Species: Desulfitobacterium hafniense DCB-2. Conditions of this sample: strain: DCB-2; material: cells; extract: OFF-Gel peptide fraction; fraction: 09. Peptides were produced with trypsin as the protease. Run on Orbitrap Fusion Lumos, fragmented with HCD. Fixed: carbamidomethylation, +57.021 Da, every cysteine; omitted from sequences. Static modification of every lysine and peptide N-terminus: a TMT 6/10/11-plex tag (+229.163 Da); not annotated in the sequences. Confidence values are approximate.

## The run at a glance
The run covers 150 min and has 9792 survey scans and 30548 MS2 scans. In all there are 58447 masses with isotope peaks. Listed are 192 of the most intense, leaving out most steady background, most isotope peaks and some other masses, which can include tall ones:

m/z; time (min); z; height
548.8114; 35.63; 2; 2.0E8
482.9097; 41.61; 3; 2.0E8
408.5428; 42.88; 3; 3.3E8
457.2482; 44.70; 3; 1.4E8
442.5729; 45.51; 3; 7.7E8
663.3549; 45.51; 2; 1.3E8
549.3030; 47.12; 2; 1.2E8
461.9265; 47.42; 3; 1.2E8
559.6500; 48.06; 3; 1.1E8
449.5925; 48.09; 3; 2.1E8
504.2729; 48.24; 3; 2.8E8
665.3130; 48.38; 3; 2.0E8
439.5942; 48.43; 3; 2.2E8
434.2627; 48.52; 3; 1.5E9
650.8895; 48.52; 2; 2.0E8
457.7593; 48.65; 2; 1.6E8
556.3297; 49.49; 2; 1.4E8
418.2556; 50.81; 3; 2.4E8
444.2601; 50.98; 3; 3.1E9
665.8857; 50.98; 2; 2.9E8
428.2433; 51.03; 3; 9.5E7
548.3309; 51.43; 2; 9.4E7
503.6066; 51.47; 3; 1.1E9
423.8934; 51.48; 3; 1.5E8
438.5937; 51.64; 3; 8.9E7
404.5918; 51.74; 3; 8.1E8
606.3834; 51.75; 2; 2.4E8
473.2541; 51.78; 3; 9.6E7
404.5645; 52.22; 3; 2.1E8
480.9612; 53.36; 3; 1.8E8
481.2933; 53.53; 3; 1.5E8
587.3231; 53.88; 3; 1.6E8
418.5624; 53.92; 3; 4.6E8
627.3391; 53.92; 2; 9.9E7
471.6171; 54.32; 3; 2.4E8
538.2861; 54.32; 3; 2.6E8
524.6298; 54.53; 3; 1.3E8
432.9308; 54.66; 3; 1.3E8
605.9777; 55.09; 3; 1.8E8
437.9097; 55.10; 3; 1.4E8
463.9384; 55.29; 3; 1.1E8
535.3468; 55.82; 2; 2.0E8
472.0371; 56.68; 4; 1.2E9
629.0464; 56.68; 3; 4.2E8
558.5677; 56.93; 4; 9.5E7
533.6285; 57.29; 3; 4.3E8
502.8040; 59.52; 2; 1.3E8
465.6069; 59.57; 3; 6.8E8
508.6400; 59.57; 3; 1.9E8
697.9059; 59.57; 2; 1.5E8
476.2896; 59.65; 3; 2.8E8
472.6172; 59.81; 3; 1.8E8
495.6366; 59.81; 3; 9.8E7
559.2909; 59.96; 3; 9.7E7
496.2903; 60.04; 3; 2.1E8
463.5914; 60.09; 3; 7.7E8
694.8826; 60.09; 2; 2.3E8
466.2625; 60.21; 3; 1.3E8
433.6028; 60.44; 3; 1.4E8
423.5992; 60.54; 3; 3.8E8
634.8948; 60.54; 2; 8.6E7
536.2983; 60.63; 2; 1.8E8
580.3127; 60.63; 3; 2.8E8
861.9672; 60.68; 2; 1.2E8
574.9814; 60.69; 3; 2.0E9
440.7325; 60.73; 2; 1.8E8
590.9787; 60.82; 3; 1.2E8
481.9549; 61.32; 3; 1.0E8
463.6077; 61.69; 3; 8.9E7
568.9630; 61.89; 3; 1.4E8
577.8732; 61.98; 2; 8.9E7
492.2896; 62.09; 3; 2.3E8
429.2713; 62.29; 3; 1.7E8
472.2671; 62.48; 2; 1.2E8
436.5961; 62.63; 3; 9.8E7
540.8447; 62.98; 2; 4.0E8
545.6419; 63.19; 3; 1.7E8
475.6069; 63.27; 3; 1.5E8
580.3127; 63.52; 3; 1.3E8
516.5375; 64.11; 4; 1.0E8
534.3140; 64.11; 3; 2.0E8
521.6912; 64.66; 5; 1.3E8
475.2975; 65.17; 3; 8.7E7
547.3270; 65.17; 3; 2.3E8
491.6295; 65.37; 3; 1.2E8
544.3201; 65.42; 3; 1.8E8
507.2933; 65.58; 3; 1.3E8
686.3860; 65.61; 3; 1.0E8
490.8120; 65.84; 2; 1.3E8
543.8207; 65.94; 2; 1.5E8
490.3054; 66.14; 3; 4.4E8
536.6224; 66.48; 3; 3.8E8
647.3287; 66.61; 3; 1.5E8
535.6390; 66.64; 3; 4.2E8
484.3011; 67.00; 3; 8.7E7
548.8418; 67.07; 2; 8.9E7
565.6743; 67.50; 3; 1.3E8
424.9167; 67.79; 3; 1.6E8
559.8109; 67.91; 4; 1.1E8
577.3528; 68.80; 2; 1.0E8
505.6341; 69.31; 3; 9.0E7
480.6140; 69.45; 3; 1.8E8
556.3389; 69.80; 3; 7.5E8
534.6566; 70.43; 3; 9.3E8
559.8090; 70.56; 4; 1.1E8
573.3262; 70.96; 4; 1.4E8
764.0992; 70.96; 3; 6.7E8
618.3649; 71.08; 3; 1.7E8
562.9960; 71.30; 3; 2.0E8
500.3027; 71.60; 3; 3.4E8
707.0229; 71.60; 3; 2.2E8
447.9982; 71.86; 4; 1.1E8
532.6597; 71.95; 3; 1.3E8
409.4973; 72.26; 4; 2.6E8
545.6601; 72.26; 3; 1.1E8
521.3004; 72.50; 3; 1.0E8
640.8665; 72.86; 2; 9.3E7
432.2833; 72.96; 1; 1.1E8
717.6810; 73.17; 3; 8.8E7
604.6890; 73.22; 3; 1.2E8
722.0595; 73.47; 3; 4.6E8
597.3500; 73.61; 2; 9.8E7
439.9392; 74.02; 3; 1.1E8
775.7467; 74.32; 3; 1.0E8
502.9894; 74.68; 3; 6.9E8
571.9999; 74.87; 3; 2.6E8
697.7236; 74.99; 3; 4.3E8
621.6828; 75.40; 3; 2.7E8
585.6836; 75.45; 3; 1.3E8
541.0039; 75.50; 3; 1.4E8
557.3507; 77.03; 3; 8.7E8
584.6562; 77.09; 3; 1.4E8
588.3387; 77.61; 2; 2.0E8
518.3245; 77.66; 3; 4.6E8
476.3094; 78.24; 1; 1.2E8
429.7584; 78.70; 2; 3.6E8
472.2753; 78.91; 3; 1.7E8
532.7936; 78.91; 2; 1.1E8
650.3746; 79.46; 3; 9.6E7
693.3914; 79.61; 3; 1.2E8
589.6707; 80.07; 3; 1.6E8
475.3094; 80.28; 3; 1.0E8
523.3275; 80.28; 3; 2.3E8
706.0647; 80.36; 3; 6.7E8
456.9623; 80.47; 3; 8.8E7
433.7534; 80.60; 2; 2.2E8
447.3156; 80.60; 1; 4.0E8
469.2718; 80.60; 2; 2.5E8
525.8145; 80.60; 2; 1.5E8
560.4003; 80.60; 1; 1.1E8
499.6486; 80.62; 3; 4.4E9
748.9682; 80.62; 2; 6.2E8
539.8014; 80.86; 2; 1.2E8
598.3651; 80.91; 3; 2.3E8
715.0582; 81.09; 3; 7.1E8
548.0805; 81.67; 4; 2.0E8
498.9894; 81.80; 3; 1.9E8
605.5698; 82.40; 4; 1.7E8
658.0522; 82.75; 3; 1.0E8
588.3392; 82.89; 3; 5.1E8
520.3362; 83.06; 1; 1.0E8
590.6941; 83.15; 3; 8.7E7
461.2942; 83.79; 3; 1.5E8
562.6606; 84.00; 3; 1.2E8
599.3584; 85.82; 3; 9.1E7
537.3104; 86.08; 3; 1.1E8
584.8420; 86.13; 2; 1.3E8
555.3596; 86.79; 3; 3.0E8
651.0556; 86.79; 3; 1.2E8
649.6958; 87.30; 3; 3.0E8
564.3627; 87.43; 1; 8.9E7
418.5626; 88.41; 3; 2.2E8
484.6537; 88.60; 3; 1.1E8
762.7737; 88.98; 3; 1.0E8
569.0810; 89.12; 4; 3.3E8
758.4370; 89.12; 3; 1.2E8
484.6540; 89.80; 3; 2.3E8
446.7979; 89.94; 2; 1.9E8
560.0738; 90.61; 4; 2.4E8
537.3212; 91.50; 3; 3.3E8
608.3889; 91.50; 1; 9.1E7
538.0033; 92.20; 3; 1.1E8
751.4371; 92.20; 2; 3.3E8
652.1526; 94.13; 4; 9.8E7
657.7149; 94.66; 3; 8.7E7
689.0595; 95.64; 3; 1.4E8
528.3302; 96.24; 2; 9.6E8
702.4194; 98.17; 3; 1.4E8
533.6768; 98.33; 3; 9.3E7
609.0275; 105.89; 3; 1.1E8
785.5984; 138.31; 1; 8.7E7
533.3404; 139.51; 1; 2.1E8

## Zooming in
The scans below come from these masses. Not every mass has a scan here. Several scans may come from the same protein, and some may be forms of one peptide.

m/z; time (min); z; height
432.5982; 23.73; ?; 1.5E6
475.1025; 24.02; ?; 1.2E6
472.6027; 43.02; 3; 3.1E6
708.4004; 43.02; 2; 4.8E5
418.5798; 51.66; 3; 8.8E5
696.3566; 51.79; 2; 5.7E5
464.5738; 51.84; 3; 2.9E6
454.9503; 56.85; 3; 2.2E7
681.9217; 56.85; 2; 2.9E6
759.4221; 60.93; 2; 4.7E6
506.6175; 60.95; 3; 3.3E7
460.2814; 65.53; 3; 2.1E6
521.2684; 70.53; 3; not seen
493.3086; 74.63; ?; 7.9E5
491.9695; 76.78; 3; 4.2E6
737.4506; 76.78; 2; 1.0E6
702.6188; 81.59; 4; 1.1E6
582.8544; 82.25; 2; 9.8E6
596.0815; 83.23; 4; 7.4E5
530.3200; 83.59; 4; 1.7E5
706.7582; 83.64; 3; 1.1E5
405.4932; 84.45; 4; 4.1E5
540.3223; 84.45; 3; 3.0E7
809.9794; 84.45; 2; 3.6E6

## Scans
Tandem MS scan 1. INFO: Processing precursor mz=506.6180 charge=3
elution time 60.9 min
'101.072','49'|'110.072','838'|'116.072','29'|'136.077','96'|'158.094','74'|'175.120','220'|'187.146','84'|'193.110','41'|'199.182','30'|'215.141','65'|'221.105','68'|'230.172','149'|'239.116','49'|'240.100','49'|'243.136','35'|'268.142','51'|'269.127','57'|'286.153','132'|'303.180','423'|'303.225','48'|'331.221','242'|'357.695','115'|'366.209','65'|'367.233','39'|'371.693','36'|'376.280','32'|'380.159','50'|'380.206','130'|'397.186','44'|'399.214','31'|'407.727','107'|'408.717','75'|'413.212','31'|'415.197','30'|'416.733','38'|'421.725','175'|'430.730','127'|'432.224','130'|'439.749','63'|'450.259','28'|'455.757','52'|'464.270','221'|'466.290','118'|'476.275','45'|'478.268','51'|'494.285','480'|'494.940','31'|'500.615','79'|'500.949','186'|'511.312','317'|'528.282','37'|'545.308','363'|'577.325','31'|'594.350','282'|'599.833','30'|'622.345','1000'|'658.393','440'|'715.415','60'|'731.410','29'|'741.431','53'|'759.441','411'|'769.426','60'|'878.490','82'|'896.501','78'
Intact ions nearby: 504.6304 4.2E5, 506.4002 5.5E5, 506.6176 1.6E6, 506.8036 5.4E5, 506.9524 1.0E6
What it could be:
  TYQHTLLEQR - secure
From: DNA mismatch repair protein MutS (mutS, B8FWE9)
Peak assignments: 101.072: imm Q, 110.072: imm H, 136.077: imm Y, 158.094: y1-NH3, 175.120: y1, 187.146: internal-TL-CO, 215.141: internal-TL, 221.105: internal-HT-H2O, 230.172: tag ion, 239.116: internal-HT, 243.136: internal-LE, 286.153: y2-NH3, 303.180: y2, 303.225: a1, 331.221: b1, 371.693: b4-NH3^2, 380.206: b4^2, 415.197: y3-NH3, 421.725: b5-H2O^2, 430.730: b5^2, 432.224: y3, 439.749: y7-H2O^2, 466.290: a2, 476.275: b2-H2O, 478.268: b6-H2O^2, 494.285: b2, 500.615: precursor-H2O^3, 528.282: y4-NH3, 545.308: y4, 594.350: a3, 622.345: b3, 658.393: y5, 741.431: y6-H2O, 759.441: y6, 878.490: y7-H2O, 896.501: y7

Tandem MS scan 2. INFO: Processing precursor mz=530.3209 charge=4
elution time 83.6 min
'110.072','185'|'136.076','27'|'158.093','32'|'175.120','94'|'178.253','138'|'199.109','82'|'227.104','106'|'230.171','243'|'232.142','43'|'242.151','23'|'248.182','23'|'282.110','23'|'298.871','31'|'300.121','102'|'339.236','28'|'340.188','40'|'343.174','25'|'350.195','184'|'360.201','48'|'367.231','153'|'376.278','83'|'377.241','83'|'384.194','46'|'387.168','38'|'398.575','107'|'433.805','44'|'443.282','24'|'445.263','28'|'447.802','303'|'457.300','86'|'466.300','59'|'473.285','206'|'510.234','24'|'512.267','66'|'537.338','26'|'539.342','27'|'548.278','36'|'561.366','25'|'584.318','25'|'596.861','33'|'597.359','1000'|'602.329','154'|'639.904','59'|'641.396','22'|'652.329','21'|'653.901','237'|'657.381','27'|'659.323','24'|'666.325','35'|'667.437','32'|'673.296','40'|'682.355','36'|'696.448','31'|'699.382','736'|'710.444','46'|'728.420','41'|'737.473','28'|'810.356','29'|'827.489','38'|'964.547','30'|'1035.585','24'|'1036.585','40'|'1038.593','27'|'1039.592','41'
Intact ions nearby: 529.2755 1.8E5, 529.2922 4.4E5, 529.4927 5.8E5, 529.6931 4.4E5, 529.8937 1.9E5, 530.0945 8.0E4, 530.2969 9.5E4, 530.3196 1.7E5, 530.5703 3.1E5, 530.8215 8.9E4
What it could be:
  HVAKPSDLIPELQGR - secure
From: ATP-dependent protease ATPase subunit HslU (hslU, B8FRG8)
Peak assignments: 110.072: imm H, 158.093: y1-NH3, 175.120: y1, 199.109: internal-PE-CO, 227.104: internal-PE, 230.171: tag ion, 232.142: y2, 242.151: internal-LQ, 282.110: internal-PSD-H2O, 298.871: b4^3, 300.121: internal-PSD, 339.236: a1, 340.188: internal-IPE, 343.174: y3-NH3, 350.195: y6^2, 360.201: y3, 367.231: b1, 398.575: b7^3, 447.802: b4^2, 466.300: b2, 473.285: y4, 537.338: b3, 584.318: y5-H2O, 597.359: b7^2, 602.329: y5, 653.901: b8^2, 657.381: internal-KPSD, 682.355: y6-NH3, 699.382: y6, 710.444: b9^2

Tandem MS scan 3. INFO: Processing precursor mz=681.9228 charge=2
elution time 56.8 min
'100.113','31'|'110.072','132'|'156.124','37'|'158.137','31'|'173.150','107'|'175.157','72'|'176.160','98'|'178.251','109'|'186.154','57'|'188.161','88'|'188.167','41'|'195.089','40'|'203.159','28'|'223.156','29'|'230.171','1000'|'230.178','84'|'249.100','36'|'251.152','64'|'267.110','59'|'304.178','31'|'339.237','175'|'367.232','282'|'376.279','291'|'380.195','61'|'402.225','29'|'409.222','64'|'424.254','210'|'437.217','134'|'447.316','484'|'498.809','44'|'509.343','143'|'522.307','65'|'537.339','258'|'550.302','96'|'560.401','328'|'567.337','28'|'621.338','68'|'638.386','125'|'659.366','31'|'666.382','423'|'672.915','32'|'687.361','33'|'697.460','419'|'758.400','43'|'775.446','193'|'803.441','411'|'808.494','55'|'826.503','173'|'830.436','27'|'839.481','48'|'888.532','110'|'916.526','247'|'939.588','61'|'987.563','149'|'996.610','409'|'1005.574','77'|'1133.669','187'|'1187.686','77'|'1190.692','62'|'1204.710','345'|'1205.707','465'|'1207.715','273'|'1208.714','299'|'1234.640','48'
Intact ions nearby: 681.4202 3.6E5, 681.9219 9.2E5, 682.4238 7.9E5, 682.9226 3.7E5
What it could be:
  HGLEHLAK - secure
From: Methylenetetrahydrofolate reductase (Dhaf_0077, B8FY41)
Peak assignments: 110.072: imm H, 223.156: internal-HL-CO, 230.171: tag ion, 249.100: internal-EH-H2O, 251.152: internal-HL, 267.110: internal-EH, 339.237: a1, 367.232: b1, 376.279: y1, 380.195: internal-LEH, 402.225: b5^2, 424.254: b2, 437.217: internal-GLEH, 447.316: y2, 498.809: y7^2, 509.343: a3, 537.339: b3, 560.401: y3, 638.386: a4, 666.382: b4, 672.915: precursor-H2O^2, 697.460: y4, 775.446: a5, 803.441: b5, 808.494: y5-H2O, 826.503: y5, 888.532: a6, 916.526: b6, 939.588: y6, 987.563: b7, 996.610: y7

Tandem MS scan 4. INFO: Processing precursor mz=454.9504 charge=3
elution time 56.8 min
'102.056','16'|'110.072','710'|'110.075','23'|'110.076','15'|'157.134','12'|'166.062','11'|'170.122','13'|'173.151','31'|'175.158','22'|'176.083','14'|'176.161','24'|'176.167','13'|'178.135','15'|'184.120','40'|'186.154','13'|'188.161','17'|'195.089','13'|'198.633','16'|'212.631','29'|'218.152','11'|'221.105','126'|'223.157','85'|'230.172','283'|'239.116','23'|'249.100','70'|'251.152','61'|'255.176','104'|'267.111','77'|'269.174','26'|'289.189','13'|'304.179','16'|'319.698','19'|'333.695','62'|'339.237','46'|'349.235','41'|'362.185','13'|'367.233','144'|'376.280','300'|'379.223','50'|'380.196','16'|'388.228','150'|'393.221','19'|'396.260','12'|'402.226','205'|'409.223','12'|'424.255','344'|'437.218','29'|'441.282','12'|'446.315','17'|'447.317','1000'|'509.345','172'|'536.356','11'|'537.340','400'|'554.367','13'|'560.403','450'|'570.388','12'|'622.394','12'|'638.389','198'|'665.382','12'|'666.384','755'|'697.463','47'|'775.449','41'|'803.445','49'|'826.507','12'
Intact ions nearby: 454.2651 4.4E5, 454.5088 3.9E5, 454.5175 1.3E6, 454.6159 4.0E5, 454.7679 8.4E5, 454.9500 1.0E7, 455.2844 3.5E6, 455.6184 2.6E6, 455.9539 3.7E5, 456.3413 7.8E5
Same neutral mass as scan 3, in a different charge state and at about the same time. The peaks in common include that scan's b4, b5, b5^2, y1, y2, y3, y4 and y5.
What it could be:
  HGLEHLAK - secure
From: Methylenetetrahydrofolate reductase (Dhaf_0077, B8FY41)
Peak assignments: 102.056: imm E, 110.072: imm H, 184.120: b1^2, 212.631: b2^2, 223.157: internal-HL-CO, 230.172: tag ion, 239.116: internal-EH-CO, 249.100: internal-EH-H2O, 251.152: internal-HL, 267.111: internal-EH, 269.174: b3^2, 333.695: b4^2, 339.237: a1, 349.235: y4^2, 362.185: internal-LEH-H2O, 367.233: b1, 376.280: y1, 380.196: internal-LEH, 393.221: b5-H2O^2, 396.260: a2, 402.226: b5^2, 424.255: b2, 437.218: internal-GLEH, 447.317: y2, 509.345: a3, 537.340: b3, 560.403: y3, 638.389: a4, 666.384: b4, 697.463: y4, 775.449: a5, 803.445: b5, 826.507: y5

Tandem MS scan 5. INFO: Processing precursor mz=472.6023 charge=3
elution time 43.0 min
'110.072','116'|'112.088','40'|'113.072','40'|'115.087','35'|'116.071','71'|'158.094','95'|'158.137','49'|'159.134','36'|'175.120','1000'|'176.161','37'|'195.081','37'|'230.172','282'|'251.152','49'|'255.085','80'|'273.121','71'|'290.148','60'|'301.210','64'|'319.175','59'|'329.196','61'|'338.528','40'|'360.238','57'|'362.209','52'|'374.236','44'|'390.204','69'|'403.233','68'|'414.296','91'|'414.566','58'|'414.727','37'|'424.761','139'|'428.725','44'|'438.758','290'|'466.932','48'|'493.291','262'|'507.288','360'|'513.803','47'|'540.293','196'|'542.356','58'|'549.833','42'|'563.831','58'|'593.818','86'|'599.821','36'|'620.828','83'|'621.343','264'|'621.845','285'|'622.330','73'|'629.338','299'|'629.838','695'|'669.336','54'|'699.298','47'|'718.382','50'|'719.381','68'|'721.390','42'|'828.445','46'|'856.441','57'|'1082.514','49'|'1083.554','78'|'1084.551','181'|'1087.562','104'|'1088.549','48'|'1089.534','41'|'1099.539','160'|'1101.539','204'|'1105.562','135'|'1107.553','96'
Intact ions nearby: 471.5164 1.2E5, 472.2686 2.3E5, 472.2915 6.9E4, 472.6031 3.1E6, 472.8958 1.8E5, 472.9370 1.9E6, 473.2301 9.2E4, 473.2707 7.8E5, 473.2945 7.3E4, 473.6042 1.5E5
What it could be:
  CKEHLDR - secure
From: Branched-chain-amino-acid aminotransferase (ilvE, B8FU94)
Peak assignments: 110.072: imm H, 112.088: imm R-NH3, 158.094: y1-NH3, 175.120: y1, 230.172: tag ion, 273.121: y2-NH3, 290.148: y2, 362.209: a1, 374.236: b2^2, 390.204: b1, 403.233: y3, 438.758: b3^2, 466.932: precursor-NH3^3, 507.288: b4^2, 513.803: y6^2, 540.293: y4, 563.831: b5^2, 621.343: b6^2, 621.845: b6^2+i, 669.336: y5

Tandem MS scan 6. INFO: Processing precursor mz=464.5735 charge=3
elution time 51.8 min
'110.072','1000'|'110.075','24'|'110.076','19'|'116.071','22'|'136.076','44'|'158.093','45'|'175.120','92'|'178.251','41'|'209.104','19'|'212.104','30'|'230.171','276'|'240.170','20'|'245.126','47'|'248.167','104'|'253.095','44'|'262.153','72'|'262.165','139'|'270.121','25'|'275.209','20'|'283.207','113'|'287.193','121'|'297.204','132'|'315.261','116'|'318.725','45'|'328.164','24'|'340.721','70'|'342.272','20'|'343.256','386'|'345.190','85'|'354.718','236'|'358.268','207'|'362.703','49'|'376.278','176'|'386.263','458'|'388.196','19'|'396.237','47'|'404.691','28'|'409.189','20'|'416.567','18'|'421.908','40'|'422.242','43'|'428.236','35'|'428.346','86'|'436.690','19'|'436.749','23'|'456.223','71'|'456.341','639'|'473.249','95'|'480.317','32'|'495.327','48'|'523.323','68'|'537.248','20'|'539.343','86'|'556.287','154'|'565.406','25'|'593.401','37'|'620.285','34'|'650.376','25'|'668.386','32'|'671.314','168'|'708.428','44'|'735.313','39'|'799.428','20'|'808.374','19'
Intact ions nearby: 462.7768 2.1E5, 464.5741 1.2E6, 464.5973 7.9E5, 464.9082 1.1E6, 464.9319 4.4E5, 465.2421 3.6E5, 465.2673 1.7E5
What it could be:
  LLHDM[Oxidation]QM[Oxidation]SR - secure
From: HTH cro/C1-type domain-containing protein (Dhaf_4949, B8G0K6)
Peak assignments: 110.072: imm H, 158.093: y1-NH3, 175.120: y1, 230.171: tag ion, 245.126: y2-NH3, 253.095: internal-HD, 262.153: y2, 297.204: b3^2, 315.261: a1, 343.256: b1, 345.190: y3-CH4SO, 354.718: b4^2, 409.189: y3, 428.236: b5^2, 428.346: a2, 456.341: b2, 473.249: y4-CH4SO, 537.248: y4, 565.406: a3, 593.401: b3, 620.285: y5-CH4SO, 708.428: b4, 735.313: y6-CH4SO

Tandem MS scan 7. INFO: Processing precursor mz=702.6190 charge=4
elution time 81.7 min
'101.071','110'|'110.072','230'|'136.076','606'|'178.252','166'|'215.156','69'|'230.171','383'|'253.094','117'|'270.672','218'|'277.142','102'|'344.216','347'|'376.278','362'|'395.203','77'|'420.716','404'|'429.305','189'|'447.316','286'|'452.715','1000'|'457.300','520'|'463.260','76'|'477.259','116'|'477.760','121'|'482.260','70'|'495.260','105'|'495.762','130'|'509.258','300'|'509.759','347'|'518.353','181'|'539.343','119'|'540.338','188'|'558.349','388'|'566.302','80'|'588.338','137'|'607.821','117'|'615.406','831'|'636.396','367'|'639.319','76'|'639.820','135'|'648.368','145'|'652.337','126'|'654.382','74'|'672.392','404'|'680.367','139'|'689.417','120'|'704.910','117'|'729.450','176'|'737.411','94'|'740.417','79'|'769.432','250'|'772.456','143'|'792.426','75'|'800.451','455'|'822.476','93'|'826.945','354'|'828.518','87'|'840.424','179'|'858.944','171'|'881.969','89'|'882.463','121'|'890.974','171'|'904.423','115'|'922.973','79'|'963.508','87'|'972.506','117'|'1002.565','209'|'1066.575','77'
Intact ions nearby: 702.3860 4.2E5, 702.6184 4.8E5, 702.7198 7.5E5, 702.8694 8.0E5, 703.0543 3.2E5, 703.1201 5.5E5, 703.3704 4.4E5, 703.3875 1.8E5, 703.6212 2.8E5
What it could be:
  NITNQYQDELHRPM[Oxidation]WPYK - probable
  NITNQYQDELHRP[Oxidation]MWPYK - outside chance
Too few site-determining ions to place the modification firmly.
From: Sulfite reductase, dissimilatory-type alpha subunit (Dhaf_0252, B8G0Q1)
Peak assignments for the leading candidate: 101.071: imm Q, 110.072: imm H, 136.076: imm Y, 230.171: tag ion, 344.216: b1, 376.278: y1, 429.305: a2, 457.300: b2, 539.343: y2, 540.338: b3-H2O, 558.349: b3, 636.396: y3, 648.368: y8-CH4SO^2, 654.382: b4-H2O, 672.392: b4, 680.367: y8^2, 772.456: a5, 792.426: y10-H2O^2, 800.451: b5, 822.476: y4, 826.945: y11-CH4SO^2, 858.944: y11^2, 890.974: y12-CH4SO^2, 922.973: y12^2, 963.508: b6, 1002.565: y6-CH4SO, 1066.575: y6

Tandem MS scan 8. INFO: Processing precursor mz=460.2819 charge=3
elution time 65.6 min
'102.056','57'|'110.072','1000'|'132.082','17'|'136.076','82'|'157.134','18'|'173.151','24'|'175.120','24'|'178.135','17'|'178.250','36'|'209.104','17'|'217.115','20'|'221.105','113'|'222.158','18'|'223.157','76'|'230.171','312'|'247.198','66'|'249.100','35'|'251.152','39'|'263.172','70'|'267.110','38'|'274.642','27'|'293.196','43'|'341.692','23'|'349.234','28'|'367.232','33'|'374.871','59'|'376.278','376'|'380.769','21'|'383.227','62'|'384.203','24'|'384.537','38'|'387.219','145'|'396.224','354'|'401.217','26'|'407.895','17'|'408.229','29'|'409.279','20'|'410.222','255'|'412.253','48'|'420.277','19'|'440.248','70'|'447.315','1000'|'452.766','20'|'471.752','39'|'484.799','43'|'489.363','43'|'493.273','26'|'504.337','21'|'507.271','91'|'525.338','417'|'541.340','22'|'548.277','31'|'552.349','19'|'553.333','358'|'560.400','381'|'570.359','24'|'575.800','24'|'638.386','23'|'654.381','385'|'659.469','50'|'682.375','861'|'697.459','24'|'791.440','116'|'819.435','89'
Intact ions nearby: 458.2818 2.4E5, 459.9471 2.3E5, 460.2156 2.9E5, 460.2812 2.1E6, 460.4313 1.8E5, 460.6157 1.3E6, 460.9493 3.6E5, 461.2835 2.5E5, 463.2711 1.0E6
Against scan 3, this peptide measures about 15.99 Da heavier. Recurring here: scan 3's y1, y2, y3 and y4. Moved by the same mass: scan 3's b1 to 383.227, b2 to 440.248, b3 to 553.333, b4 to 682.375, b5 to 819.435.
What it could be:
  H[Oxidation]GLEHLAK - favoured
From: Methylenetetrahydrofolate reductase (Dhaf_0077, B8FY41), if the peptide is right
Peak assignments: 102.056: imm E, 110.072: imm H, 223.157: internal-HL-CO, 230.171: tag ion, 249.100: internal-EH-H2O, 251.152: internal-HL, 267.110: internal-EH, 341.692: b4^2, 349.234: y4^2, 376.278: y1, 383.227: b1, 401.217: b5-H2O^2, 410.222: b5^2, 412.253: a2, 440.248: b2, 447.315: y2, 493.273: b7-H2O^2, 525.338: a3, 553.333: b3, 560.400: y3, 654.381: a4, 682.375: b4, 697.459: y4, 791.440: a5, 819.435: b5

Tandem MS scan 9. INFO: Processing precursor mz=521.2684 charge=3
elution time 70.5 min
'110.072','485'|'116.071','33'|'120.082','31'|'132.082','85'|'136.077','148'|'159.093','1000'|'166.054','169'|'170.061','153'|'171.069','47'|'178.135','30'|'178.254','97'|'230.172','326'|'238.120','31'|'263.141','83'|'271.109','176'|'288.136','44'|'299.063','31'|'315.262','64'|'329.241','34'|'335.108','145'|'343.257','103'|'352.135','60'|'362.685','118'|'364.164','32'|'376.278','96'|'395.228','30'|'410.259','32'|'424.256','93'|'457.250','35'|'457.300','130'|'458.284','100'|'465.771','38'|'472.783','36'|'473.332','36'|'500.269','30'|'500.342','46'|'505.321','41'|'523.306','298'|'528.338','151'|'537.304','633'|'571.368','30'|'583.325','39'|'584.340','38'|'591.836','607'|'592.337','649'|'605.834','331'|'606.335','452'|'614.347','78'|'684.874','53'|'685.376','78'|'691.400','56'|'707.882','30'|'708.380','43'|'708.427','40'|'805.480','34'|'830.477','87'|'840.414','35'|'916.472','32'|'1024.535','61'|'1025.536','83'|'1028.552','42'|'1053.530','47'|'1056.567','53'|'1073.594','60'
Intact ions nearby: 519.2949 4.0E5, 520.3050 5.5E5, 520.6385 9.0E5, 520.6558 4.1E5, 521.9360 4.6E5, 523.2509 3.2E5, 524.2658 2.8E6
What it could be:
  INAYRPEHWM[Oxidation] - probable
From: DNA mismatch repair protein MutS (mutS, B8FWE9)
Peak assignments: 110.072: imm H, 136.077: imm Y, 159.093: imm W, 166.054: y1, 230.172: tag ion, 288.136: y2-CH4SO, 315.262: a1, 343.257: b1, 352.135: y2, 364.164: internal-PEH, 424.256: b5^2, 457.300: b2, 472.783: b6^2, 500.342: a3, 528.338: b3, 537.304: b7^2, 605.834: b8^2, 606.335: b8^2+i, 691.400: b4, 830.477: b5-NH3, 1056.567: b7-NH3, 1073.594: b7

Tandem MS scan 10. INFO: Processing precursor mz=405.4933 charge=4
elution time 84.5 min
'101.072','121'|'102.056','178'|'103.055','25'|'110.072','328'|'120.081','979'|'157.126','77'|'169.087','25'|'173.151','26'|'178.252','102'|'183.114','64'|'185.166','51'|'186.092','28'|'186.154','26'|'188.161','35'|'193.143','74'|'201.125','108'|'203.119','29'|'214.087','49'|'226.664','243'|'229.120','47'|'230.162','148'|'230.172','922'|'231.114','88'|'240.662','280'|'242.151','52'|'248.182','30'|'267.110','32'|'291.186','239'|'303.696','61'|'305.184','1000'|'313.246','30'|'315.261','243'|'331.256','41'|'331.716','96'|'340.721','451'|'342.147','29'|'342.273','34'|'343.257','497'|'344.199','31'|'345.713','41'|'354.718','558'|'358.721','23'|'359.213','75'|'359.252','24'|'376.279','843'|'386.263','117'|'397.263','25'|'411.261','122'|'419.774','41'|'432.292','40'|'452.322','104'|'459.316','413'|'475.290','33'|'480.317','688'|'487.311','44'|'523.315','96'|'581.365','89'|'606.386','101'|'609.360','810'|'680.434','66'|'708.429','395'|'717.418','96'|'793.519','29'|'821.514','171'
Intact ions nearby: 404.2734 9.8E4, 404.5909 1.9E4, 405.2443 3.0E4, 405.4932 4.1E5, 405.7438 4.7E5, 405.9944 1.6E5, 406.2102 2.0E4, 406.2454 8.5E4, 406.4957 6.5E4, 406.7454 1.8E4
What it could be:
  IHEVLQFM[Oxidation]K - secure
From: Methylenetetrahydrofolate reductase (Dhaf_0077, B8FY41)
Peak assignments: 101.072: imm Q, 102.056: imm E, 110.072: imm H, 120.081: imm F, 201.125: internal-EV-CO, 229.120: internal-EV, 230.172: tag ion, 240.662: b2^2, 242.151: internal-LQ, 267.110: internal-HE, 305.184: b3^2, 315.261: a1, 343.257: b1, 345.713: b4-H2O^2, 354.718: b4^2, 359.252: y1-NH3, 376.279: y1, 411.261: b5^2, 452.322: a2, 459.316: y2-CH4SO, 475.290: b6^2, 480.317: b2, 523.315: y2, 581.365: a3, 606.386: y3-CH4SO, 609.360: b3, 680.434: a4, 708.429: b4, 793.519: a5, 821.514: b5

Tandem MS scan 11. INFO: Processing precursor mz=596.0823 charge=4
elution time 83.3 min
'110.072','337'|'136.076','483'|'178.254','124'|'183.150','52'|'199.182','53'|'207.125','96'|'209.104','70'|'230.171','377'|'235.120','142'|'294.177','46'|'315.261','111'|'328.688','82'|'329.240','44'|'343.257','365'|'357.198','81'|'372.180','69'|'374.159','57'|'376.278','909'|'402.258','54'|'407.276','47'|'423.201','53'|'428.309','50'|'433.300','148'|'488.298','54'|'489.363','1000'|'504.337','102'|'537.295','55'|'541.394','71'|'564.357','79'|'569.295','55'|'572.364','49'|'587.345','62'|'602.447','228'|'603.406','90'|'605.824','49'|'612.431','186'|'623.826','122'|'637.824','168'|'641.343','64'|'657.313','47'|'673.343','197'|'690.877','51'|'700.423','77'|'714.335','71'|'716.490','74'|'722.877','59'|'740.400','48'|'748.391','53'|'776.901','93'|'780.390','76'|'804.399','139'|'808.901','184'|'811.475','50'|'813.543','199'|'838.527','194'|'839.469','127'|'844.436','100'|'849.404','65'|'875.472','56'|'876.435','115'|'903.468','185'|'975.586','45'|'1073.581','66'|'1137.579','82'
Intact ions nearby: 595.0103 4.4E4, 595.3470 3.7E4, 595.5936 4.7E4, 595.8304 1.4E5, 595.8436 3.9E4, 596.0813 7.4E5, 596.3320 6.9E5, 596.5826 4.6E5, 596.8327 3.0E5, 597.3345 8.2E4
What it could be:
  IPM[Oxidation]CGVPHHAVDGYLLK - secure
From: DNA mismatch repair protein MutS (mutS, B8FWE9)
Peak assignments: 110.072: imm H, 136.076: imm Y, 207.125: internal-PH-CO, 209.104: internal-HA, 230.171: tag ion, 235.120: internal-PH, 315.261: a1, 343.257: b1, 372.180: internal-PHH, 376.278: y1, 423.201: internal-HAVD, 489.363: y2, 569.295: b8^2, 587.345: b3, 602.447: y3, 637.824: b9^2, 657.313: internal-PHHAVD, 673.343: b10^2, 722.877: b11^2, 740.400: b5-CH4SO, 780.390: b12^2, 804.399: b5, 808.901: b13^2, 839.469: b6-CH4SO, 875.472: a6, 903.468: b6, 1073.581: b8-CH4SO, 1137.579: b8

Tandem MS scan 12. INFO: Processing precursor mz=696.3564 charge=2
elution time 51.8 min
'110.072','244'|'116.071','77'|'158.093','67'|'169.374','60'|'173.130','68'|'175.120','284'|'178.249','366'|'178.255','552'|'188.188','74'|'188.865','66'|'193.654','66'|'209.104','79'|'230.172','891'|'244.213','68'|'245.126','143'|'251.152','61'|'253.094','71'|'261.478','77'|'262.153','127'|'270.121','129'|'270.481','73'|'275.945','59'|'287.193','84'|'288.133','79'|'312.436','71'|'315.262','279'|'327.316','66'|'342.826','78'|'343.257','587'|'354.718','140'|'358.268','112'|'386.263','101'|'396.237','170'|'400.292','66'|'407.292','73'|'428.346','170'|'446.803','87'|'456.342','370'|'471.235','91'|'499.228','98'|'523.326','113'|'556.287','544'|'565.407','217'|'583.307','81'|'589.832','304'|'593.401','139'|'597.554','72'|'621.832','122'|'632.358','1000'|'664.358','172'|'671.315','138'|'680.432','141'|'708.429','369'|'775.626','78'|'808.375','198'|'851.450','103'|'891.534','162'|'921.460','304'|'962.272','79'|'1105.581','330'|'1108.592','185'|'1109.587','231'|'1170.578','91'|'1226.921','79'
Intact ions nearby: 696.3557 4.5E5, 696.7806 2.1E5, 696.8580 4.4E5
Same neutral mass as scan 6, in a different charge state and at about the same time. Recurring here: that scan's b1, b2, b3, b4, b4^2, y1 and y2.
What it could be:
  LLHDM[Oxidation]QM[Oxidation]SR - secure
From: HTH cro/C1-type domain-containing protein (Dhaf_4949, B8G0K6)
Peak assignments: 110.072: imm H, 158.093: y1-NH3, 175.120: y1, 230.172: tag ion, 245.126: y2-NH3, 262.153: y2, 315.262: a1, 343.257: b1, 354.718: b4^2, 428.346: a2, 456.342: b2, 565.407: a3, 593.401: b3, 664.358: precursor-CH4SO^2, 680.432: a4, 708.429: b4

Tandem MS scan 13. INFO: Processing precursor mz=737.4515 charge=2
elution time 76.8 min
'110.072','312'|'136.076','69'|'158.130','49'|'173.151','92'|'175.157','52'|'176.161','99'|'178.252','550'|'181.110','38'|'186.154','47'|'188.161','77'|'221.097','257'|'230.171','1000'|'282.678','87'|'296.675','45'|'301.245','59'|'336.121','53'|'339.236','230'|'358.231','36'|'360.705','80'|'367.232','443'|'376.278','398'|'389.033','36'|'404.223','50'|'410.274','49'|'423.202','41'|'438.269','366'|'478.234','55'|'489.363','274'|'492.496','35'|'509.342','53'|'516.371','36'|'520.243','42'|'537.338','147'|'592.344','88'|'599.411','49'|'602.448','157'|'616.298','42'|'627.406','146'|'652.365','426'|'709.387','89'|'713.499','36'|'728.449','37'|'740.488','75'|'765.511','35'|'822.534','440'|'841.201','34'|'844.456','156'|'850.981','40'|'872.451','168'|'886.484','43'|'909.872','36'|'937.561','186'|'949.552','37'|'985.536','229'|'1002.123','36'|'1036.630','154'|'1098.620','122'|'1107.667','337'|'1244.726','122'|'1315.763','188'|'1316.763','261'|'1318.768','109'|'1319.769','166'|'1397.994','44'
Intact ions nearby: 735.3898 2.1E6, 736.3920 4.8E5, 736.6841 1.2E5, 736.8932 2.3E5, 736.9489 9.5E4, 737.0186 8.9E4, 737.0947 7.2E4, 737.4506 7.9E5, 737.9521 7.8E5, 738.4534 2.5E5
Relative to scan 11, this peptide measures about 907.41 Da lighter. Recurring here: scan 11's y1, y2 and y3.
What it could be:
  HAVDGYLLK - secure
From: DNA mismatch repair protein MutS (mutS, B8FWE9)
Peak assignments: 110.072: imm H, 136.076: imm Y, 230.171: tag ion, 336.121: internal-DGY, 339.236: a1, 367.232: b1, 376.278: y1, 410.274: a2, 438.269: b2, 489.363: y2, 509.342: a3, 537.338: b3, 602.448: y3, 652.365: b4, 709.387: b5, 728.449: precursor-H2O^2, 765.511: y4, 822.534: y5, 844.456: a6, 872.451: b6, 937.561: y6, 985.536: b7, 1036.630: y7, 1098.620: b8, 1107.667: y8

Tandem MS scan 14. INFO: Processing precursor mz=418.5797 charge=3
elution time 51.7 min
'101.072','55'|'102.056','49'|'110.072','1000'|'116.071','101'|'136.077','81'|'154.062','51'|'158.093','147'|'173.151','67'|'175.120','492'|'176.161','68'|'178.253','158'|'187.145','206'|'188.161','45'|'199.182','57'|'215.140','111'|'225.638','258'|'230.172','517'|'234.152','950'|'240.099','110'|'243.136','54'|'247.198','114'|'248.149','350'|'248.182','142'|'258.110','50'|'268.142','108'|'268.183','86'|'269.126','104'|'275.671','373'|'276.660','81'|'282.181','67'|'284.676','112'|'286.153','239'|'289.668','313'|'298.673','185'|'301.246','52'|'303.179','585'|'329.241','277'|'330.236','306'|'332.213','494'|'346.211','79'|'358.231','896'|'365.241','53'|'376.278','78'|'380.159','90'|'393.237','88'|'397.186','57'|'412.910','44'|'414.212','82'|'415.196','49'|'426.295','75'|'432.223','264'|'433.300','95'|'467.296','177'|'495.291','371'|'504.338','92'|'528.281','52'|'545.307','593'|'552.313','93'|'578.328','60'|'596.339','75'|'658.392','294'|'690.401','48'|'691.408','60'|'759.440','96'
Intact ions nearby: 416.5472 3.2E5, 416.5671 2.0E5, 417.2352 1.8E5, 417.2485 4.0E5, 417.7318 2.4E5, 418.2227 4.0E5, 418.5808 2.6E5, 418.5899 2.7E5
Compared with scan 1, this peptide measures about 264.11 Da lighter. Recurring here: that scan's y1, y2, y3, y4, y5 and y6. Shifted by that mass, divided by the ion's charge: scan 1's b3 to 358.231 (b1 here), b4^2 to 248.149 (b2^2 here), b5^2 to 298.673 (b3^2 here).
What it could be:
  QHTLLEQR - secure
From: DNA mismatch repair protein MutS (mutS, B8FWE9)
Peak assignments: 101.072: imm Q, 102.056: imm E, 110.072: imm H, 158.093: y1-NH3, 175.120: y1, 187.145: internal-TL-CO, 215.140: internal-TL, 230.172: tag ion, 240.099: internal-EQ-H2O, 243.136: internal-LE, 248.149: b2^2, 258.110: internal-EQ, 286.153: y2-NH3, 289.668: b3-H2O^2, 298.673: b3^2, 303.179: y2, 330.236: a1, 346.211: b4-H2O^2, 358.231: b1, 414.212: y3-H2O, 415.196: y3-NH3, 432.223: y3, 467.296: a2, 495.291: b2, 528.281: y4-NH3, 545.307: y4, 578.328: b3-H2O, 596.339: b3, 658.392: y5, 691.408: b4-H2O, 759.440: y6

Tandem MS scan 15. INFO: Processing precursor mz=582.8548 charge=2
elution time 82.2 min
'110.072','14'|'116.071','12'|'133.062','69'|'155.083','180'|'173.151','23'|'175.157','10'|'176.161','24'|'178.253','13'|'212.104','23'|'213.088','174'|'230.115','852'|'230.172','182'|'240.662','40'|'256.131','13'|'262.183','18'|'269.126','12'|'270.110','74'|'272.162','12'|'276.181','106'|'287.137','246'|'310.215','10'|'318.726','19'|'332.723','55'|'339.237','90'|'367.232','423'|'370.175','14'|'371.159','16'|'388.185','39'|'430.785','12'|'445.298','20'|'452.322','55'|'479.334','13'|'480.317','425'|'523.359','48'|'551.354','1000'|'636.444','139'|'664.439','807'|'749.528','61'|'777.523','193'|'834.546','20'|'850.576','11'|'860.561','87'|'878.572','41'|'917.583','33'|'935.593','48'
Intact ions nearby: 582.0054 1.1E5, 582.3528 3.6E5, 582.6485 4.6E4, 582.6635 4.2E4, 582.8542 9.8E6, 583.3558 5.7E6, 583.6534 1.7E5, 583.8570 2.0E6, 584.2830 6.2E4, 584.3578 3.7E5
What it could be:
  HLALITGPN - secure
From: DNA mismatch repair protein MutS (mutS, B8FWE9)
Peak assignments: 110.072: imm H, 133.062: y1, 155.083: internal-GP, 212.104: y2-H2O, 213.088: y2-NH3, 230.115: y2, 230.172: tag ion, 256.131: internal-TGP, 269.126: y3-H2O, 270.110: y3-NH3, 272.162: internal-ITG, 287.137: y3, 332.723: b4^2, 339.237: a1, 367.232: b1, 370.175: y4-H2O, 371.159: y4-NH3, 388.185: y4, 430.785: b6-H2O^2, 452.322: a2, 480.317: b2, 523.359: a3, 551.354: b3, 636.444: a4, 664.439: b4, 749.528: a5, 777.523: b5, 850.576: a6, 860.561: b6-H2O, 878.572: b6, 917.583: b7-H2O, 935.593: b7

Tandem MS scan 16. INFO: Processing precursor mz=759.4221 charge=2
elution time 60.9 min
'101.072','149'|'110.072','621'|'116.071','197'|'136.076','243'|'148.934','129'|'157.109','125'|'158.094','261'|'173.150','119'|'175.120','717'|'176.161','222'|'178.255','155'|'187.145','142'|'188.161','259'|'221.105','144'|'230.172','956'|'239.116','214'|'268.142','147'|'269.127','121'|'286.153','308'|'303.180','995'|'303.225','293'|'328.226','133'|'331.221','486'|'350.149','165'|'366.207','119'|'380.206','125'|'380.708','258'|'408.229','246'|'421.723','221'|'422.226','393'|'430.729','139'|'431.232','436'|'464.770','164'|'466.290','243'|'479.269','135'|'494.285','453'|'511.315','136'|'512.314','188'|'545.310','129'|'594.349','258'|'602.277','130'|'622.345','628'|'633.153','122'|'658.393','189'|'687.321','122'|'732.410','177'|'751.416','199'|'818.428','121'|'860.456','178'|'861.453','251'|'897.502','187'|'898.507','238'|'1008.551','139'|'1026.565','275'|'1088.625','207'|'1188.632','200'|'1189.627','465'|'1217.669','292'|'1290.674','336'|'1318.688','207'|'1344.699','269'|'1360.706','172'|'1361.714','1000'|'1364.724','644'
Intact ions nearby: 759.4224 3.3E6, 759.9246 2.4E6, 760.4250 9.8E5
Same neutral mass as scan 1, at another charge and at about the same time. The peaks in common include scan 1's b1, b2, b3, b5^2, y1, y2, y4 and y5.
What it could be:
  TYQHTLLEQR - secure
From: DNA mismatch repair protein MutS (mutS, B8FWE9)
Peak assignments: 101.072: imm Q, 110.072: imm H, 136.076: imm Y, 157.109: y1-H2O, 158.094: y1-NH3, 175.120: y1, 230.172: tag ion, 286.153: y2-NH3, 303.180: y2, 303.225: a1, 328.226: internal-TLL, 331.221: b1, 421.723: b5-H2O^2, 430.729: b5^2, 466.290: a2, 494.285: b2, 545.310: y4, 594.349: a3, 622.345: b3, 658.393: y5, 860.456: b5

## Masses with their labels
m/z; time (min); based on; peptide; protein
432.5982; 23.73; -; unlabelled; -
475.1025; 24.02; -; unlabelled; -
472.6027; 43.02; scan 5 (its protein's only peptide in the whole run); CKEHLDR; ilvE (rests on one peptide)
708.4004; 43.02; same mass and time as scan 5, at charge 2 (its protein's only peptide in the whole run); CKEHLDR; ilvE (rests on one peptide)
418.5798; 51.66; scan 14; QHTLLEQR; mutS
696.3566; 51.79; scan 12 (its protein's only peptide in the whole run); LLHDM[Oxidation]QM[Oxidation]SR; HTH cro/C1-type domain-containing protein (B8G0K6) (rests on one peptide)
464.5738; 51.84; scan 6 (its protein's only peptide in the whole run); LLHDM[Oxidation]QM[Oxidation]SR; HTH cro/C1-type domain-containing protein (B8G0K6) (rests on one peptide)
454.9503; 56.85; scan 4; HGLEHLAK; Methylenetetrahydrofolate reductase (B8FY41)
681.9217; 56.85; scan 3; HGLEHLAK; Methylenetetrahydrofolate reductase (B8FY41)
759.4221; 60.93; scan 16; TYQHTLLEQR; mutS
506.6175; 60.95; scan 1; TYQHTLLEQR; mutS
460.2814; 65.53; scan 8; H[Oxidation]GLEHLAK (uncertain); Methylenetetrahydrofolate reductase (B8FY41), if the peptide is right
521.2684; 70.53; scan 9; INAYRPEHWM[Oxidation]; mutS
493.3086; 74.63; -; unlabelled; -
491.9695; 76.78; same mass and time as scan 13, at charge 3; HAVDGYLLK; mutS
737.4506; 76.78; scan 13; HAVDGYLLK; mutS
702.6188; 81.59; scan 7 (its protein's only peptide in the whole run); NITNQYQDELHRPM[Oxidation]WPYK (site uncertain); Sulfite reductase, dissimilatory-type alpha subunit (B8G0Q1) (rests on one peptide)
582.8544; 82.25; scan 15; HLALITGPN; mutS
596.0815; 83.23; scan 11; IPM[Oxidation]CGVPHHAVDGYLLK; mutS
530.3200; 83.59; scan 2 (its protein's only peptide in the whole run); HVAKPSDLIPELQGR; hslU (rests on one peptide)
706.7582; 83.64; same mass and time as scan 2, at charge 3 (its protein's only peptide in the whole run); HVAKPSDLIPELQGR; hslU (rests on one peptide)
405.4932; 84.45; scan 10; IHEVLQFM[Oxidation]K; Methylenetetrahydrofolate reductase (B8FY41)
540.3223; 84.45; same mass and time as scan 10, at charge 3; IHEVLQFM[Oxidation]K; Methylenetetrahydrofolate reductase (B8FY41)
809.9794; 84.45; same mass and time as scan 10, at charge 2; IHEVLQFM[Oxidation]K; Methylenetetrahydrofolate reductase (B8FY41)

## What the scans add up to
- Scans 1, 9, 11, 13, 14, 15 and 16: 6 peptides of DNA mismatch repair protein MutS (mutS, B8FWE9). These scans cover residues 58-74, 191-200, 240-249 and 595-603 of its 850 residues.
- Scans 3, 4 and 10: 2 peptides of Methylenetetrahydrofolate reductase (Dhaf_0077, B8FY41). These scans cover residues 207-215 and 396-403 of its 523 residues. Scan 8 may belong here too.